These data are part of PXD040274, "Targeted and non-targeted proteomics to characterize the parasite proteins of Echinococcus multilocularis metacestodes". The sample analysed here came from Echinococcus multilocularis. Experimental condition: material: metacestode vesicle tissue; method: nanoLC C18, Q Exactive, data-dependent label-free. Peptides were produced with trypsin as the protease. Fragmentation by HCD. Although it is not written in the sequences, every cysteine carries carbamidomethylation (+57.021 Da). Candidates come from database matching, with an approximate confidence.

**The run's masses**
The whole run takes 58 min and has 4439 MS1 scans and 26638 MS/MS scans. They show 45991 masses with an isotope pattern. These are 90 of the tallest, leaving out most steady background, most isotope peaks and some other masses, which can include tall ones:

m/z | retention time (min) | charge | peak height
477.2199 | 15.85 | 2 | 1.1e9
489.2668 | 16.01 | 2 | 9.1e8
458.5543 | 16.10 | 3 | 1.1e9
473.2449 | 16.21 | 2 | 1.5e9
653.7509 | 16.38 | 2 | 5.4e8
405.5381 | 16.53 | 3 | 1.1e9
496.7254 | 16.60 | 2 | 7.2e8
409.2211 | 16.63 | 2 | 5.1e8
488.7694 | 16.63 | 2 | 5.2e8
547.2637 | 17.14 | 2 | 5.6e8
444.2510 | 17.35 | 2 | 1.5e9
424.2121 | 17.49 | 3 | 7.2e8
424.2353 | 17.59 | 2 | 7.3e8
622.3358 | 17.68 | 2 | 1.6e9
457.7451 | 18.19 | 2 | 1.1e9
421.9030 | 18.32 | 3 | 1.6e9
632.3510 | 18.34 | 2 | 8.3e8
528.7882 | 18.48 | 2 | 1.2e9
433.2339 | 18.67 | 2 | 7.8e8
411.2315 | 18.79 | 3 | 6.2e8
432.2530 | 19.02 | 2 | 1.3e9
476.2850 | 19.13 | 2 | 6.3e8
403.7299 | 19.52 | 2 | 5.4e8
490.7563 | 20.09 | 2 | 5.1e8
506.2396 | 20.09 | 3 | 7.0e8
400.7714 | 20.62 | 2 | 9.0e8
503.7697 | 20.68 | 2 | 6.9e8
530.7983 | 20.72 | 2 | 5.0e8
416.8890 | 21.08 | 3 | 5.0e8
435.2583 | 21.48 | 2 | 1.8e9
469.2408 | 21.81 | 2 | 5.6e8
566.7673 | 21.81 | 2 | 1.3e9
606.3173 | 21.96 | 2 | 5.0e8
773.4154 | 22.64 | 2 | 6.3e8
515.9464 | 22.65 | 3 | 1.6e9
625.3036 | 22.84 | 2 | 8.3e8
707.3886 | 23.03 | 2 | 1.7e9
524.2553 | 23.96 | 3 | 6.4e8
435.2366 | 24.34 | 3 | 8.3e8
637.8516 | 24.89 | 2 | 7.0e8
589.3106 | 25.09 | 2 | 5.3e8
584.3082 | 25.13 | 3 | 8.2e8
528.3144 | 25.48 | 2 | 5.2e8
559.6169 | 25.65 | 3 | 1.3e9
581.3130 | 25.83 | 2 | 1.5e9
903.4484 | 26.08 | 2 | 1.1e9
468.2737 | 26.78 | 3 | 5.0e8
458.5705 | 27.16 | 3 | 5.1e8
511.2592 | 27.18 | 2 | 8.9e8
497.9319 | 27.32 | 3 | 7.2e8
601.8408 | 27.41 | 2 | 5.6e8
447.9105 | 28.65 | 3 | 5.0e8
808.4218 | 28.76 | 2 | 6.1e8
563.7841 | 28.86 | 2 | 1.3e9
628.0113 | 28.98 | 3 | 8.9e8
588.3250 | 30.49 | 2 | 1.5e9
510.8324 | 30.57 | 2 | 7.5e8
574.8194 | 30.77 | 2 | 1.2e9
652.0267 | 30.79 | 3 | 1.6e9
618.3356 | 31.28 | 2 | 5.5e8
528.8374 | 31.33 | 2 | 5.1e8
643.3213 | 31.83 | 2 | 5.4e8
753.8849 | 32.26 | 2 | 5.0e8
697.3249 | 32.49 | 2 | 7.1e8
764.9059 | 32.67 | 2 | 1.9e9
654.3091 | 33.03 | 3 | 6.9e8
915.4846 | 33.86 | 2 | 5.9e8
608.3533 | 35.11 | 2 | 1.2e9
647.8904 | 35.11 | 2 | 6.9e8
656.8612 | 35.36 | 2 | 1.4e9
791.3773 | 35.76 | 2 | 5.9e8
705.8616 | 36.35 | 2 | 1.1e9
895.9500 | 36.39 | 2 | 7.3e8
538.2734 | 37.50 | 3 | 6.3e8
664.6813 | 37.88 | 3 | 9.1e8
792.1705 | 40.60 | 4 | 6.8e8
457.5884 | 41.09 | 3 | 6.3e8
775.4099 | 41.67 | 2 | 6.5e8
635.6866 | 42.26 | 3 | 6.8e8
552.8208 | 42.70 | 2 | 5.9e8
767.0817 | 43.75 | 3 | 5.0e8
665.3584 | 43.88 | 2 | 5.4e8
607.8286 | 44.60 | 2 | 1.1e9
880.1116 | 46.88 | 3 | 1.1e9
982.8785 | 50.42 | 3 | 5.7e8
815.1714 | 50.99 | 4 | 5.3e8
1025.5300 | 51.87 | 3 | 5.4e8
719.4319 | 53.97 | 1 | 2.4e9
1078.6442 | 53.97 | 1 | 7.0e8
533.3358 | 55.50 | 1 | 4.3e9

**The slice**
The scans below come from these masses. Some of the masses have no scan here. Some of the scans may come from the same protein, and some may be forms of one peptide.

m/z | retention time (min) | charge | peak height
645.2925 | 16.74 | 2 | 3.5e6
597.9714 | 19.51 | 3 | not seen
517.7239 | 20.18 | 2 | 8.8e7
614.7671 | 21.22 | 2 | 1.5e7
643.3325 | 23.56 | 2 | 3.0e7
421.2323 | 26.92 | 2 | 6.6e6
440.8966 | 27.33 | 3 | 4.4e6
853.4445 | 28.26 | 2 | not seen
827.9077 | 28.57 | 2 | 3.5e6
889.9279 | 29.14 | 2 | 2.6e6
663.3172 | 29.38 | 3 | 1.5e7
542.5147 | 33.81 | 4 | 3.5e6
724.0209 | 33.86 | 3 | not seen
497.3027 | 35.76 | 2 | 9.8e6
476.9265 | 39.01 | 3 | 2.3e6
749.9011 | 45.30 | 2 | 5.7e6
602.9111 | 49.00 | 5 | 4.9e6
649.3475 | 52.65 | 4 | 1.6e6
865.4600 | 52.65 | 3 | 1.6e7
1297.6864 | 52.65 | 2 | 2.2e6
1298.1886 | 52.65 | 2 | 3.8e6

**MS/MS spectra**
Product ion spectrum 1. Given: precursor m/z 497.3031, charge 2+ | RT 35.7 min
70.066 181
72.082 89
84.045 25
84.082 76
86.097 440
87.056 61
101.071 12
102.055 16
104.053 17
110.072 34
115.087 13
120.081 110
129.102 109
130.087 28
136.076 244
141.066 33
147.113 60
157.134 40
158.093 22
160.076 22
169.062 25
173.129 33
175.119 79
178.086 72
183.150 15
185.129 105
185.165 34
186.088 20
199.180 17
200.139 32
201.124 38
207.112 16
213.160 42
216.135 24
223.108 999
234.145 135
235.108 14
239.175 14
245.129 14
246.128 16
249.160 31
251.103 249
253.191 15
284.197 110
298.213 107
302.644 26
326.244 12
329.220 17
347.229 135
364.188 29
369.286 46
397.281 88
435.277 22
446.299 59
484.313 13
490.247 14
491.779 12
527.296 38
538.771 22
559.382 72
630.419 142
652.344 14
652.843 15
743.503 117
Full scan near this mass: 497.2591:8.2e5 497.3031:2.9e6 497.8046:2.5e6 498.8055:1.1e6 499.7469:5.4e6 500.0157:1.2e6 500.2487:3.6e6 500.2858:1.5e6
Explained peaks: 72.082 [immonium V], 84.082 [immonium K-NH3], 86.097 [immonium L/I], 129.102 [y1-H2O], 130.087 [y1-NH3], 136.076 [immonium Y], 147.113 [y1], 157.134 [internal-LA-CO], 173.129 [internal-LS-CO], 185.129 [internal-LA], 185.165 [internal-LV-CO], 201.124 [internal-LS], 213.160 [internal-LV], 216.135 [y2-H2O], 223.108 [a2], 234.145 [y2], 251.103 [b2], 284.197 [internal-ALV], 298.213 [internal-LAL], 326.244 [internal-LVL], 329.220 [y3-H2O], 347.229 [y3], 364.188 [b3], 397.281 [internal-LALV], 446.299 [y4], 559.382 [y5], 630.419 [y6], 743.503 [y7]
Peptide matches:
* SYLALVLSK	0.99

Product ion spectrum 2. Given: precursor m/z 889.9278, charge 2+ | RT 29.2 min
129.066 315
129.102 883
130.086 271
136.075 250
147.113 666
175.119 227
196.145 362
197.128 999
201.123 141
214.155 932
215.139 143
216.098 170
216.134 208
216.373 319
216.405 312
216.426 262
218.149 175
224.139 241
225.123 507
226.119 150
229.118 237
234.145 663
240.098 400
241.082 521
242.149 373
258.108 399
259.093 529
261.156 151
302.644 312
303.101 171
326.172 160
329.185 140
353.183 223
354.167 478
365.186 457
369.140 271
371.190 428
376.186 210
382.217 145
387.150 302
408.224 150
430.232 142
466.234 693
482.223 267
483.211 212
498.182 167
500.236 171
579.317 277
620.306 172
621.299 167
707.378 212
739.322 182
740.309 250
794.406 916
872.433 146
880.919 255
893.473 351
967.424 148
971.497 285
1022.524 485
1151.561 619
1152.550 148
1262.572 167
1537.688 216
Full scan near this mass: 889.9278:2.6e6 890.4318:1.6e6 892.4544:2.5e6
Explained peaks: 129.102 [y1-H2O], 130.086 [y1-NH3], 147.113 [y1], 197.128 [internal-LT-H2O], 201.123 [internal-EV-CO], 214.155 [a2], 215.139 [internal-LT], 216.098 [internal-SQ], 216.134 [y2-H2O], 224.139 [b2-H2O], 225.123 [b2-NH3], 229.118 [internal-EV], 234.145 [y2], 240.098 [internal-EQ-H2O], 241.082 [internal-EE-H2O], 242.149 [b2], 258.108 [internal-EQ], 259.093 [internal-EE], 353.183 [b3-H2O], 354.167 [b3-NH3], 365.186 [y3], 369.140 [internal-EEQ-H2O], 371.190 [b3], 387.150 [internal-EEQ], 430.232 [internal-SQLT], 466.234 [y4], 482.223 [b4-H2O], 483.211 [b4-NH3], 500.236 [b4], 579.317 [y5], 707.378 [y6], 739.322 [b6-H2O], 740.309 [b6-NH3], 794.406 [y7], 880.919 [p-H2O++], 893.473 [y8], 967.424 [b8-H2O], 1022.524 [y9], 1151.561 [y10], 1537.688 [y13]
Peptide matches:
* QLEEQEEVSQLTMSK	0.99

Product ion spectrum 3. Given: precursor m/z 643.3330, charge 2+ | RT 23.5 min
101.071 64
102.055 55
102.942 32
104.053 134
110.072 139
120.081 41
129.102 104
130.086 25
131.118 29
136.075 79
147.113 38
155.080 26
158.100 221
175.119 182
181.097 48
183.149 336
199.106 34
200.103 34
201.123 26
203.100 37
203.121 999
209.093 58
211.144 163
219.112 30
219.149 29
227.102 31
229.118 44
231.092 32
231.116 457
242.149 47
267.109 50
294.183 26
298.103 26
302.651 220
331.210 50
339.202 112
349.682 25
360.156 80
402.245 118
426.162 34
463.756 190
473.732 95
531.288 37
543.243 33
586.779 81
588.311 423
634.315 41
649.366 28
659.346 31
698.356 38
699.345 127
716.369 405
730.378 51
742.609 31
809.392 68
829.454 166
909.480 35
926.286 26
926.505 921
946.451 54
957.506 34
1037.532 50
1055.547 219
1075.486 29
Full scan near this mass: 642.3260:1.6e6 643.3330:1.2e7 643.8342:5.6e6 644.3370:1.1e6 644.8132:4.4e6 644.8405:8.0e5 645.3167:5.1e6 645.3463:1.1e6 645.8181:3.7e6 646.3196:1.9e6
Explained peaks: 101.071 [a1], 102.055 [immonium E], 175.119 [y1], 200.103 [b2], 426.162 [b4-NH3], 634.315 [p-H2O++], 659.346 [y5], 730.378 [y6], 957.506 [y8]
Peptide matches:
* QAENLANELQR	0.90

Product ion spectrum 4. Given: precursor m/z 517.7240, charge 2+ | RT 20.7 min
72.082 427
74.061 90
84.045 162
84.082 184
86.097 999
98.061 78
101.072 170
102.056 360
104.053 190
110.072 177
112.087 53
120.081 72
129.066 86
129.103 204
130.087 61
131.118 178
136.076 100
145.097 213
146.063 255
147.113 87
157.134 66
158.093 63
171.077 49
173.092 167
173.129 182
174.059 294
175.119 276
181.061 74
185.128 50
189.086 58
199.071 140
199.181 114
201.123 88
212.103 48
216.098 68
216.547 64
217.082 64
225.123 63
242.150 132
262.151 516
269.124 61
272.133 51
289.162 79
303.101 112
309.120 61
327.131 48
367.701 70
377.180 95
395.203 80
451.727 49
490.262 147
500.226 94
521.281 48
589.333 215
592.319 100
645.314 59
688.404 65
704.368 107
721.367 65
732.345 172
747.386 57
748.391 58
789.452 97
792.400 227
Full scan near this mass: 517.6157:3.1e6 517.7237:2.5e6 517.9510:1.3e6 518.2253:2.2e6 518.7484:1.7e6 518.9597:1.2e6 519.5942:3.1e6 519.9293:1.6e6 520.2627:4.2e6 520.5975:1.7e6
Explained peaks: no assignments
Peptide matches: no peptide assigned

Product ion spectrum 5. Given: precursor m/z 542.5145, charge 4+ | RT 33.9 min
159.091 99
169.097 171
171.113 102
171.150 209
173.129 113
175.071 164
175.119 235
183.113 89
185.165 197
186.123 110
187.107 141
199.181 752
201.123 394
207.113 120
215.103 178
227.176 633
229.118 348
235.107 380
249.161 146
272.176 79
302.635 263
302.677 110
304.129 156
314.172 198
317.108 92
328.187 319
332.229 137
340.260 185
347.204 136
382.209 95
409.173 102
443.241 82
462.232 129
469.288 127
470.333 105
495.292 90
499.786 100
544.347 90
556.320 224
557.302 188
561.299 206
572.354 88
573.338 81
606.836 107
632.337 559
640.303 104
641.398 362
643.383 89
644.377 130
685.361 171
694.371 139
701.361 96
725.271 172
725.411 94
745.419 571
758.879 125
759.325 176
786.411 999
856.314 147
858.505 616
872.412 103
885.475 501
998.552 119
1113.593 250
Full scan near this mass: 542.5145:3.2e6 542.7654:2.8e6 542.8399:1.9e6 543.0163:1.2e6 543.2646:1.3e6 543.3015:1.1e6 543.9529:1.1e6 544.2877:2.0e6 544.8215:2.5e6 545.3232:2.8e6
Explained peaks: 175.071 [b2], 304.129 [b3-H2O], 314.172 [internal-VVD], 317.108 [internal-SDN], 328.187 [internal-VDL], 332.229 [y3], 409.173 [b4], 443.241 [y8++], 469.288 [y4], 499.786 [y9++], 556.320 [y5], 557.302 [y10++], 606.836 [y11++], 685.361 [y6], 725.271 [b7], 786.411 [y7], 856.314 [b8], 885.475 [y8], 998.552 [y9], 1113.593 [y10]
Peptide matches:
* SSFSSDNMVVDLVTESHGKK	0.99
Looks chimeric with: LIILAVDATR (2+, m/z 542.84): 175.119 [y1], 227.176 [b2], 340.260 [b3], 347.204 [y3], 462.232 [y4], 561.299 [y5], 632.337 [y6], 745.419 [y7], 858.505 [y8]

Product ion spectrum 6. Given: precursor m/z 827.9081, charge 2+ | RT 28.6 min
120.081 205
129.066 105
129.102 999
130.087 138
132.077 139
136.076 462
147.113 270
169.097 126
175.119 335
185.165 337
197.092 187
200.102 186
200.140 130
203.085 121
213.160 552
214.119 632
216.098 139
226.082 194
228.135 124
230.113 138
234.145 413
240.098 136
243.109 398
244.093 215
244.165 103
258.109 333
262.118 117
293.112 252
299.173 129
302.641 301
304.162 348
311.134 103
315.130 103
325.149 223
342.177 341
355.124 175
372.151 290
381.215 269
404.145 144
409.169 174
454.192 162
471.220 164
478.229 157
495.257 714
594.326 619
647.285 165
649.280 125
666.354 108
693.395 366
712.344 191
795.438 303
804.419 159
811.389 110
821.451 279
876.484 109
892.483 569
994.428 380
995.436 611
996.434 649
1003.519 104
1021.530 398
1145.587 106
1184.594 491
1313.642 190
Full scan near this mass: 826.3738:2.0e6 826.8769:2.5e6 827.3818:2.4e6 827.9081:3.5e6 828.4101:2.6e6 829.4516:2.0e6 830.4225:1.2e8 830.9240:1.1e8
Explained peaks: 120.081 [immonium F], 129.102 [y1-H2O], 130.087 [y1-NH3], 136.076 [immonium Y], 147.113 [y1], 197.092 [b2-NH3], 200.102 [internal-AQ], 200.140 [internal-QV-CO], 214.119 [b2], 228.135 [internal-QV], 230.113 [internal-QE-CO], 234.145 [y2], 240.098 [internal-QE-H2O], 243.109 [internal-NQ], 258.109 [internal-QE], 262.118 [internal-NF], 293.112 [internal-EY], 299.173 [internal-AQV], 325.149 [b3-NH3], 342.177 [b3], 372.151 [internal-NQE], 381.215 [y3], 454.192 [b4-NH3], 471.220 [b4], 478.229 [y4-NH3], 495.257 [y4], 594.326 [y5], 693.395 [y6], 712.344 [y12-H2O++], 804.419 [y7-NH3], 821.451 [y7], 892.483 [y8], 1003.519 [y9-H2O], 1021.530 [y9], 1184.594 [y10], 1313.642 [y11]
Peptide matches:
* VNQEYEAQVVNFSK	0.99

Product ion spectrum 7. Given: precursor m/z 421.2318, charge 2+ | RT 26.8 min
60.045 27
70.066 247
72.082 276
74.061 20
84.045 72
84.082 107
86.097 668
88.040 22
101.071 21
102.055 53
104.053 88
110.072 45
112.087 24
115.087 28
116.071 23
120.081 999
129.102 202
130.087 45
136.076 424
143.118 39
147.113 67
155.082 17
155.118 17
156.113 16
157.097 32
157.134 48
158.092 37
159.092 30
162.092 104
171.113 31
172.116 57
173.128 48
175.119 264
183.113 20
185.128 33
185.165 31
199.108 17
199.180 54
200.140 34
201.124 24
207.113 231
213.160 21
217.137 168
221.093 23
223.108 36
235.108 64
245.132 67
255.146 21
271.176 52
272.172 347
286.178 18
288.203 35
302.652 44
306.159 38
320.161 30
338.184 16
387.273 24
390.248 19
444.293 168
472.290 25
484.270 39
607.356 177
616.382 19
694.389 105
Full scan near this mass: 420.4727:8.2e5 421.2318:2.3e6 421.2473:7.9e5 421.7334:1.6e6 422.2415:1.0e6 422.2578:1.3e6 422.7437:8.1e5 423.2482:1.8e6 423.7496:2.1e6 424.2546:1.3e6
Explained peaks: 60.045 [immonium S], 72.082 [immonium V], 86.097 [immonium L/I], 112.087 [immonium R-NH3], 120.081 [immonium F], 129.102 [internal-GV-CO], 136.076 [immonium Y], 157.097 [internal-GV], 158.092 [y1-NH3], 175.119 [y1], 185.165 [internal-VL-CO], 207.113 [a2], 213.160 [internal-VL], 221.093 [internal-YG], 235.108 [b2], 271.176 [y2-NH3], 288.203 [y2], 320.161 [internal-YGV], 387.273 [y3], 444.293 [y4], 607.356 [y5], 694.389 [y6]
Peptide matches:
* FSYGVLR	0.98

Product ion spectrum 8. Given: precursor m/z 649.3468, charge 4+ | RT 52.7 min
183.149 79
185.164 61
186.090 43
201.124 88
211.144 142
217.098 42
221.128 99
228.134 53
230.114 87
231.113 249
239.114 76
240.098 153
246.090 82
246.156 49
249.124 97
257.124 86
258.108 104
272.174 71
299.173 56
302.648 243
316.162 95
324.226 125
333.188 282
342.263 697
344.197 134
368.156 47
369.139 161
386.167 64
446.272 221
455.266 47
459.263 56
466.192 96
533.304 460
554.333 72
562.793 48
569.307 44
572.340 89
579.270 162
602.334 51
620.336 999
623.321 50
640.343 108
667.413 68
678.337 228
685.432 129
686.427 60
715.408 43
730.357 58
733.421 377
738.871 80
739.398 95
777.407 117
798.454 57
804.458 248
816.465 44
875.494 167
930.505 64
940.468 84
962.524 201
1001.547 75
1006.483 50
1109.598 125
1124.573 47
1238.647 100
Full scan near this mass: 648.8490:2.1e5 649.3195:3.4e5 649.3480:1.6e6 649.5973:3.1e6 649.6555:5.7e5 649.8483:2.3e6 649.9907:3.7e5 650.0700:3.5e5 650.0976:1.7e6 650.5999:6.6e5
Explained peaks: 183.149 [internal-LP-CO], 201.124 [internal-LS], 211.144 [internal-LP], 221.128 [a2], 228.134 [internal-VQ], 230.114 [internal-SAA], 231.113 [b2-H2O], 240.098 [internal-QE-H2O], 246.090 [internal-MN], 246.156 [y2], 249.124 [b2], 257.124 [internal-QQ], 258.108 [internal-QE], 299.173 [internal-AVQ], 316.162 [y3-NH3], 324.226 [internal-LPL], 333.188 [y3], 344.197 [b3-H2O], 368.156 [internal-QQE-H2O], 386.167 [internal-QQE], 446.272 [y4], 455.266 [internal-PLLM], 459.263 [b4], 533.304 [y5], 554.333 [b5-H2O], 572.340 [b5], 620.336 [y6], 667.413 [b6-H2O], 685.432 [b6], 715.408 [y7-H2O], 733.421 [y7], 738.871 [y14-H2O++], 798.454 [b7-H2O], 804.458 [y8], 816.465 [b7], 875.494 [y9], 930.505 [b8], 962.524 [y10], 1001.547 [b9], 1109.598 [y11], 1238.647 [y12]
Peptide matches:
* FTLPLLMNAVQQEFSAALSSISAR	0.99
Looks chimeric with: YGIQITDSQYVVLCMR (3+, m/z 649.32): 466.192 [y3], 579.270 [y4], 777.407 [y6], 1006.483 [b9]

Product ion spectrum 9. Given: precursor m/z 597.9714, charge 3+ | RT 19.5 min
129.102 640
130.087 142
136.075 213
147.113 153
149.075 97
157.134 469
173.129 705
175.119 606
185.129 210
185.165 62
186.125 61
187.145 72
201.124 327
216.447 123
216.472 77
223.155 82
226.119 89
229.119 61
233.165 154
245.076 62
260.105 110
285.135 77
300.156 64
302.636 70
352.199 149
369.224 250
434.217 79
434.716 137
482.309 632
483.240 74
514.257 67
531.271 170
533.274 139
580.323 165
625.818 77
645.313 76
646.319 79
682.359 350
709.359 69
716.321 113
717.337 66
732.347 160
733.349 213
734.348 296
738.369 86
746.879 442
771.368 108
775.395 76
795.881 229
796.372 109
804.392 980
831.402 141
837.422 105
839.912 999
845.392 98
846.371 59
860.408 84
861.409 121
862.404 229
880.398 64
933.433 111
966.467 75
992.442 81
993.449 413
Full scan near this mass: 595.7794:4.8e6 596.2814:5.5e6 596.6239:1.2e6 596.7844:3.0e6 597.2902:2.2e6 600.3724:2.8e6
Explained peaks: 136.075 [immonium Y], 157.134 [a2], 175.119 [y1], 185.129 [b2], 245.076 [internal-DE], 300.156 [b3], 533.274 [b9-H2O++], 580.323 [y4], 625.818 [y9++], 682.359 [y10++], 709.359 [y5], 738.369 [y11-NH3++], 746.879 [y11++], 795.881 [y12-NH3++], 804.392 [y12++], 831.402 [y13-NH3++], 837.422 [y6], 839.912 [y13++], 966.467 [y7]
Peptide matches:
* LADELRQEQENYKR	0.99

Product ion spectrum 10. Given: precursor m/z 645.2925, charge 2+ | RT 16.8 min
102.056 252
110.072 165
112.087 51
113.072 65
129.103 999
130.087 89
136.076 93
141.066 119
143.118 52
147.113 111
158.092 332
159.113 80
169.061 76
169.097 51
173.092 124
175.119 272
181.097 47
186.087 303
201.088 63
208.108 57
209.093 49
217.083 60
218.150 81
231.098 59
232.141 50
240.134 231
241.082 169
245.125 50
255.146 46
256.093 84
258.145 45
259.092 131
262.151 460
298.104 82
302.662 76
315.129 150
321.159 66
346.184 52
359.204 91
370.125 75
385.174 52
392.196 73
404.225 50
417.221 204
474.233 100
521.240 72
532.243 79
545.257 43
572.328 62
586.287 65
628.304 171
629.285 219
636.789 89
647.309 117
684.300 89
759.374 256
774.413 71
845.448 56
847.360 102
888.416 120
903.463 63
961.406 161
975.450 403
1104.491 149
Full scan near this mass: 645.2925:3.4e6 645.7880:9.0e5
Explained peaks: 102.056 [immonium E], 112.087 [immonium R-NH3], 158.092 [a2], 169.061 [b2-NH3], 175.119 [y1], 186.087 [b2], 232.141 [y2], 298.104 [b3-NH3], 315.129 [b3], 346.184 [y3], 417.221 [y4], 532.243 [y5], 759.374 [y7], 888.416 [y8], 975.450 [y9], 1104.491 [y10]
Peptide matches:
* NAESELNDANGR	0.99

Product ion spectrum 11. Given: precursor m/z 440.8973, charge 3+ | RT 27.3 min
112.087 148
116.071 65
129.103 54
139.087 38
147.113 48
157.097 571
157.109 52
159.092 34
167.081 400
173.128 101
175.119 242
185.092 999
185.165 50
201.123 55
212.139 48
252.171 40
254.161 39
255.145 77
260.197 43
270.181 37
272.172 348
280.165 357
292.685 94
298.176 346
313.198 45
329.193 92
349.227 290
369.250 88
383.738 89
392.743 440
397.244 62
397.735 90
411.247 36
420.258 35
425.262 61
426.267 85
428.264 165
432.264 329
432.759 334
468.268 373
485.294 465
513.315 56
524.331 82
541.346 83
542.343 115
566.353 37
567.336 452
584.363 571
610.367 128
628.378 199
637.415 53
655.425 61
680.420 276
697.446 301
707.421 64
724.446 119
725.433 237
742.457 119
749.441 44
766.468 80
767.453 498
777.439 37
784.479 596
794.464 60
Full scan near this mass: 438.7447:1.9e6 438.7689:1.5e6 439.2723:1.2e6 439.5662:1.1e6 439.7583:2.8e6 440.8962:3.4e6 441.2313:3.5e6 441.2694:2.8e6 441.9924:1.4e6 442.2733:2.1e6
Explained peaks: no assignments
Peptide matches: no peptide assigned

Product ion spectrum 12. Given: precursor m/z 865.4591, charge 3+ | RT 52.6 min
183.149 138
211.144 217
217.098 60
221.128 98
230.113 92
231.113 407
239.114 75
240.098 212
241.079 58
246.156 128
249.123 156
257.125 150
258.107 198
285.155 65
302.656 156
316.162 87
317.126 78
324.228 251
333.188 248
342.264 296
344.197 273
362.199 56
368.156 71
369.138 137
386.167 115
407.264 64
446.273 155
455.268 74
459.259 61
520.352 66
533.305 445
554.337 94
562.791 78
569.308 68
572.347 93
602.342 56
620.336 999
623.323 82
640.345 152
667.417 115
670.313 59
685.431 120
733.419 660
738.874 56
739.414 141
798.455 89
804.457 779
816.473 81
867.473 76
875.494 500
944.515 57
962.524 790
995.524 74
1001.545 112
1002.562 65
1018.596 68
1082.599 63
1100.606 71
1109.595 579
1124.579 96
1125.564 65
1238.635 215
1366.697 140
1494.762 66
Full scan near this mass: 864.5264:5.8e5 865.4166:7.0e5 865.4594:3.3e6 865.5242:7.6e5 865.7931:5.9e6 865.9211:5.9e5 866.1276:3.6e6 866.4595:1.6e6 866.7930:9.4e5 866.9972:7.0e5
The same neutral mass as scan 8, in a different charge state and at about the same time. Recurring here: scan 8's y5, y6, y7, y8, y9, y10, y11 and y12.
Explained peaks: 183.149 [internal-LP-CO], 211.144 [internal-LP], 221.128 [a2], 230.113 [internal-SAA], 231.113 [b2-H2O], 240.098 [internal-QE-H2O], 246.156 [y2], 249.123 [b2], 257.125 [internal-QQ], 258.107 [internal-QE], 285.155 [internal-NAV], 316.162 [y3-NH3], 317.126 [internal-MNA], 324.228 [internal-LPL], 333.188 [y3], 344.197 [b3-H2O], 368.156 [internal-QQE-H2O], 386.167 [internal-QQE], 446.273 [y4], 455.268 [internal-PLLM], 459.259 [b4], 533.305 [y5], 554.337 [b5-H2O], 569.308 [internal-PLLMN], 572.347 [b5], 620.336 [y6], 640.345 [internal-PLLMNA], 667.417 [b6-H2O], 685.431 [b6], 733.419 [y7], 738.874 [y14-H2O++], 798.455 [b7-H2O], 804.457 [y8], 816.473 [b7], 875.494 [y9], 944.515 [y10-H2O], 962.524 [y10], 1001.545 [b9], 1082.599 [b10-H2O], 1100.606 [b10], 1109.595 [y11], 1238.635 [y12], 1366.697 [y13], 1494.762 [y14]
Peptide matches:
* FTLPLLMNAVQQEFSAALSSISAR	0.99

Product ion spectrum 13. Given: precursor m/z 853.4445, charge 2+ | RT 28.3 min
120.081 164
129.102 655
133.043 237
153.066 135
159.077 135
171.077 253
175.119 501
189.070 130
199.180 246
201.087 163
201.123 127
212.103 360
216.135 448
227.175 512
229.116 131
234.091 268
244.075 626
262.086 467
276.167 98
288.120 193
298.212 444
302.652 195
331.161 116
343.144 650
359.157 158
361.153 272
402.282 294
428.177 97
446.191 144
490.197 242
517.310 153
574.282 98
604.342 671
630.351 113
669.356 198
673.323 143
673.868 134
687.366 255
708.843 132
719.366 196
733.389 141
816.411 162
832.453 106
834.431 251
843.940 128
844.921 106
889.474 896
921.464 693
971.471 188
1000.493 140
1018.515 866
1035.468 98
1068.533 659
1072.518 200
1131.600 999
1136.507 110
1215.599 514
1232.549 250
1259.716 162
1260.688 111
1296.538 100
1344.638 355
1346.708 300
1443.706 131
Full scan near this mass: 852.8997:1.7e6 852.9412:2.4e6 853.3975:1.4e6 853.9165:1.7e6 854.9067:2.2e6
Explained peaks: 159.077 [b2], 175.119 [y1], 212.103 [b3-H2O], 276.167 [y2], 288.120 [internal-SAE], 331.161 [a4], 359.157 [b4], 428.177 [b5-H2O], 446.191 [b5], 517.310 [y4], 574.282 [b6], 604.342 [y5], 630.351 [y11++], 669.356 [b7-H2O], 673.868 [y12++], 687.366 [b7], 719.366 [y6], 816.411 [b8], 832.453 [y7], 843.940 [p-H2O++], 889.474 [y8], 1018.515 [y9], 1131.600 [y10]
Peptide matches:
* ASAESKLEGLDSQLTR at M+1	0.99

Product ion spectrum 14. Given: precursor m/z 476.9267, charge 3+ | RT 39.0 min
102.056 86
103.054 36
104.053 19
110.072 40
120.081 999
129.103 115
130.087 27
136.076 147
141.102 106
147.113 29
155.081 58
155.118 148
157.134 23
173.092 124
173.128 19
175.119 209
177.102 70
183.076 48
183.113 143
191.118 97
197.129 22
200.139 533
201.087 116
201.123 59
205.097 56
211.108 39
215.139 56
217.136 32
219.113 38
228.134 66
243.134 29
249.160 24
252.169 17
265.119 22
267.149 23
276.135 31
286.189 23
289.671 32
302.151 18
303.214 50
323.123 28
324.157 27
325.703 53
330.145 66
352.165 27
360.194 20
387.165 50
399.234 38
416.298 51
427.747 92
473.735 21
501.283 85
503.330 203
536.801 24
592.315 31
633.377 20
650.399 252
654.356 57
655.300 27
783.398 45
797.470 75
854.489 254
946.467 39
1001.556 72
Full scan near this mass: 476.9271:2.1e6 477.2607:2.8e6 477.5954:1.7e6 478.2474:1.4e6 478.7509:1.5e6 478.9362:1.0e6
Explained peaks: 102.056 [immonium E], 120.081 [immonium F], 173.092 [internal-EA-CO], 173.128 [internal-SL-CO], 175.119 [y1], 177.102 [internal-FG-CO], 183.076 [internal-EA-H2O], 183.113 [internal-SL-H2O], 191.118 [internal-AF-CO], 200.139 [a2], 201.087 [internal-EA], 201.123 [internal-SL], 205.097 [internal-FG], 211.108 [b2-NH3], 215.139 [internal-IE-CO], 219.113 [internal-AF], 228.134 [b2], 243.134 [internal-IE], 252.169 [y4++], 276.135 [internal-AFG], 286.189 [y2-NH3], 303.214 [y2], 325.703 [y5++], 352.165 [internal-FGF], 399.234 [y6++], 416.298 [y3], 427.747 [y7++], 501.283 [y8++], 503.330 [y4], 536.801 [y9++], 592.315 [y10-H2O++], 633.377 [y5-NH3], 650.399 [y5], 797.470 [y6], 854.489 [y7], 1001.556 [y8]
Peptide matches:
* NIEAFGFFSLKR	0.99

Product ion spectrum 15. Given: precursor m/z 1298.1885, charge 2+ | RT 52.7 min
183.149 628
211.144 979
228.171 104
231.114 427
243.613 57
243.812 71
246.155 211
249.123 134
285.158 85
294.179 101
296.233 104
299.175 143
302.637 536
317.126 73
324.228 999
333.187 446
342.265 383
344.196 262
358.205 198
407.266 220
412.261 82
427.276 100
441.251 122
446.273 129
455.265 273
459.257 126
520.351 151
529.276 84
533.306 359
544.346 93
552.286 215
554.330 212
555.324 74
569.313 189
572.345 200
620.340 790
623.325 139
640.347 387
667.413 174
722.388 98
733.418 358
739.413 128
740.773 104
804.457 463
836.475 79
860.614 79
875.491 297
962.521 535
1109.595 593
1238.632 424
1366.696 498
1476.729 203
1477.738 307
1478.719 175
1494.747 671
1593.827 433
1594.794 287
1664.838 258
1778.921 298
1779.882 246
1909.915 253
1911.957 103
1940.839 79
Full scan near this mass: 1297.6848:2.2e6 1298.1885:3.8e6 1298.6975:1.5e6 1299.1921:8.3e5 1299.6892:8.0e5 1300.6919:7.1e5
Explained peaks: 183.149 [internal-LP-CO], 211.144 [internal-LP], 231.114 [b2-H2O], 246.155 [y2], 249.123 [b2], 285.158 [internal-NAV], 317.126 [internal-MNA], 324.228 [internal-LPL], 333.187 [y3], 344.196 [b3-H2O], 441.251 [b4-H2O], 446.273 [y4], 455.265 [internal-PLLM], 459.257 [b4], 533.306 [y5], 544.346 [a5], 554.330 [b5-H2O], 569.313 [internal-PLLMN], 572.345 [b5], 620.340 [y6], 640.347 [internal-PLLMNA], 667.413 [b6-H2O], 733.418 [y7], 804.457 [y8], 875.491 [y9], 962.521 [y10], 1109.595 [y11], 1238.632 [y12], 1366.696 [y13], 1476.729 [y14-H2O], 1477.738 [y14-NH3], 1494.747 [y14], 1593.827 [y15], 1664.838 [y16], 1778.921 [y17], 1909.915 [y18]
Peptide matches:
* FTLPLLMNAVQQEFSAALSSISAR at M+1	0.98

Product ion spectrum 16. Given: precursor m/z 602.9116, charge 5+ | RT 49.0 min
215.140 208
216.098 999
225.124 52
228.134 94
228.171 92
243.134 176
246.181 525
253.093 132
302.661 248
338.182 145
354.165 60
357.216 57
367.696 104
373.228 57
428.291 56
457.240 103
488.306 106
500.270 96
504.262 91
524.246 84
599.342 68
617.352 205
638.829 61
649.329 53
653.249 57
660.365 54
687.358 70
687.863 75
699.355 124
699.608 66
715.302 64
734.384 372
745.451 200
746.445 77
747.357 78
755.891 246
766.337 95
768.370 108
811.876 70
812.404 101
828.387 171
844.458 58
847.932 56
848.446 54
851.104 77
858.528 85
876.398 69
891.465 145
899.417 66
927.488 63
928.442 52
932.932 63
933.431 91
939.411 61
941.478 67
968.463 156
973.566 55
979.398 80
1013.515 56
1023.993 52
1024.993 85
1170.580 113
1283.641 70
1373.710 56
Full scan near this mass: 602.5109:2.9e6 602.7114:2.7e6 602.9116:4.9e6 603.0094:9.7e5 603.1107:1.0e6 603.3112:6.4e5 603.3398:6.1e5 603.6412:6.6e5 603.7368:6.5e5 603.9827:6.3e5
Explained peaks: 216.098 [b2], 228.171 [y2-H2O], 246.181 [y2], 357.216 [y3-H2O], 373.228 [y6++], 488.306 [y4], 500.270 [internal-KELE], 504.262 [y13+++], 599.342 [y5-H2O], 617.352 [y5], 687.358 [y12++], 687.863 [y12++ 13C], 745.451 [y6], 755.891 [y13++], 851.104 [y23+++], 858.528 [y7], 891.465 [y16++], 1373.710 [y12]
Peptide matches:
* SQLEAERDNLASALHDAEEALKELEVK at M+2	0.90

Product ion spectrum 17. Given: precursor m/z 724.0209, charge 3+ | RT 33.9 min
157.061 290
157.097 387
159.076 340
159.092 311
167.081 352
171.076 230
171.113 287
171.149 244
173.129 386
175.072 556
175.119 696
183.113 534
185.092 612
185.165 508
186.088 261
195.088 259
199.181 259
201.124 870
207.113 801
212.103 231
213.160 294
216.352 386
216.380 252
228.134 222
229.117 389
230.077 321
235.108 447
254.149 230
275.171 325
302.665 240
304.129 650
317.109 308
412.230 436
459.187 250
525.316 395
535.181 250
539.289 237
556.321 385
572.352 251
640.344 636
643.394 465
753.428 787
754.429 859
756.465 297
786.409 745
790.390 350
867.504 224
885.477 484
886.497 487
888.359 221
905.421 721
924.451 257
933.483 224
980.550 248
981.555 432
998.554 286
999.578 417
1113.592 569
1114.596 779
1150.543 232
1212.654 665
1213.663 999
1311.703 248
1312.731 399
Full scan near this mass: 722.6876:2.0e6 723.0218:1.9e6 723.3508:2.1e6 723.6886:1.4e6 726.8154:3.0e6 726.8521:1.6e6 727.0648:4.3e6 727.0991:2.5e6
Explained peaks: 157.061 [b2-H2O], 175.072 [b2], 304.129 [b3-H2O], 317.109 [internal-SDN], 539.289 [y5-NH3], 556.321 [y5], 786.409 [y7], 885.477 [y8], 980.550 [y9-H2O], 981.555 [y9-NH3], 998.554 [y9], 1113.592 [y10], 1114.596 [y10 13C], 1212.654 [y11], 1213.663 [y11 13C], 1311.703 [y12]
Peptide matches:
* SSFSSDNMVVDLVTESHGKK at M+3	0.90

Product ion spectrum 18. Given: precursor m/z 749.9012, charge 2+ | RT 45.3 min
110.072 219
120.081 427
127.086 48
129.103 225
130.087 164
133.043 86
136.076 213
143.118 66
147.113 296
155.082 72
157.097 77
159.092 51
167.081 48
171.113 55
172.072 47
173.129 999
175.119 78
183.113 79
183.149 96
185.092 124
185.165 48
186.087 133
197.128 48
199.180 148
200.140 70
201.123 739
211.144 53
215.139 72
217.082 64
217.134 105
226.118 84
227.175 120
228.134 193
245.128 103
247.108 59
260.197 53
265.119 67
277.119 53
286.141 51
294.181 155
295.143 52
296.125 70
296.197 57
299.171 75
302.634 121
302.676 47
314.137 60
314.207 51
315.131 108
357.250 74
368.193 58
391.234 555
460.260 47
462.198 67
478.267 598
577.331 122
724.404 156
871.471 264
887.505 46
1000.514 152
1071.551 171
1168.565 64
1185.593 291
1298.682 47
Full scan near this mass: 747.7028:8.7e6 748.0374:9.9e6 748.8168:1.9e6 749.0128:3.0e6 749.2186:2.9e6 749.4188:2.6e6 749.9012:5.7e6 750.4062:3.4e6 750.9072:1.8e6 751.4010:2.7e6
Explained peaks: 120.081 [immonium F], 129.103 [y1-H2O], 130.087 [y1-NH3], 147.113 [y1], 157.097 [internal-SP-CO], 167.081 [internal-SP-H2O], 173.129 [a2], 183.113 [b2-H2O], 185.092 [internal-SP], 186.087 [internal-NA], 199.180 [internal-LI-CO], 200.140 [internal-IN-CO], 201.123 [b2], 217.134 [internal-PF-CO], 227.175 [internal-LI], 228.134 [internal-IN], 245.128 [internal-PF], 277.119 [internal-EF], 294.181 [y2], 295.143 [internal-FF], 296.197 [b3-H2O], 299.171 [internal-INA], 314.207 [b3], 315.131 [internal-NAE], 391.234 [y3], 460.260 [y4-H2O], 462.198 [internal-NAEF], 478.267 [y4], 577.331 [y5], 724.404 [y6], 871.471 [y7], 1000.514 [y8], 1071.551 [y9], 1168.565 [y10-NH3], 1185.593 [y10], 1298.682 [y11]
Peptide matches:
* SLINAEFFVSPFK	0.99

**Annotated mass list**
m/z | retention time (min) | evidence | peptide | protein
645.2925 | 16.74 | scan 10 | NAESELNDANGR | Paramyosin (A0A068YCY6)
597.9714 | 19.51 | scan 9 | LADELRQEQENYKR | Paramyosin (A0A068YCY6)
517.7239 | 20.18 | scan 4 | unlabelled | -
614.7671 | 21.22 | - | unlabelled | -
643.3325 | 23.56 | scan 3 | QAENLANELQR | Paramyosin (A0A068YCY6)
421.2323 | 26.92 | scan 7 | FSYGVLR | Expressed conserved protein (A0A068YCN6)
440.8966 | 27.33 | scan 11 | unlabelled | -
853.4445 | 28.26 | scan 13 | ASAESKLEGLDSQLTR at M+1 | Paramyosin (A0A068YCY6)
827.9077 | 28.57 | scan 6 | VNQEYEAQVVNFSK | Paramyosin (A0A068YCY6)
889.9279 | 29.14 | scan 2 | QLEEQEEVSQLTMSK | Paramyosin (A0A068YCY6)
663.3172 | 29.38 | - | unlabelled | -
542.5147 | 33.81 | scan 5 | SSFSSDNMVVDLVTESHGKK | Expressed conserved protein (A0A068YCN6)
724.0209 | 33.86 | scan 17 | SSFSSDNMVVDLVTESHGKK at M+3 | Expressed conserved protein (A0A068YCN6)
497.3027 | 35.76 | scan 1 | SYLALVLSK | Expressed conserved protein (A0A068YCN6)
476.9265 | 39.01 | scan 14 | NIEAFGFFSLKR | Expressed conserved protein (A0A068YCN6)
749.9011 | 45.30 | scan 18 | SLINAEFFVSPFK | Expressed conserved protein (A0A068YCN6)
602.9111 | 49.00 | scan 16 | SQLEAERDNLASALHDAEEALKELEVK at M+2 | Paramyosin (A0A068YCY6)
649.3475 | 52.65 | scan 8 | FTLPLLMNAVQQEFSAALSSISAR | Expressed conserved protein (A0A068YCN6)
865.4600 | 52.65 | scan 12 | FTLPLLMNAVQQEFSAALSSISAR | Expressed conserved protein (A0A068YCN6)
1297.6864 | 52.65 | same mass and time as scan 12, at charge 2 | FTLPLLMNAVQQEFSAALSSISAR | Expressed conserved protein (A0A068YCN6)
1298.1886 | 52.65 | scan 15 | FTLPLLMNAVQQEFSAALSSISAR at M+1 | Expressed conserved protein (A0A068YCN6)

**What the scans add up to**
- Scans 1, 5, 7, 8, 12, 14, 15, 17 and 18: 6 peptides of Expressed conserved protein (EmuJ_001004600, A0A068YCN6). These scans cover residues 101-113, 131-154, 170-189, 192-200, 231-242 and 249-255 of its 341 residues.
- Scans 2, 3, 6, 9, 10, 13 and 16: 7 peptides of Paramyosin (EmuJ_000763300, A0A068YCY6). These scans cover residues 155-170, 202-215, 360-370, 443-469, 614-625, 678-691 and 794-808 of its 863 residues.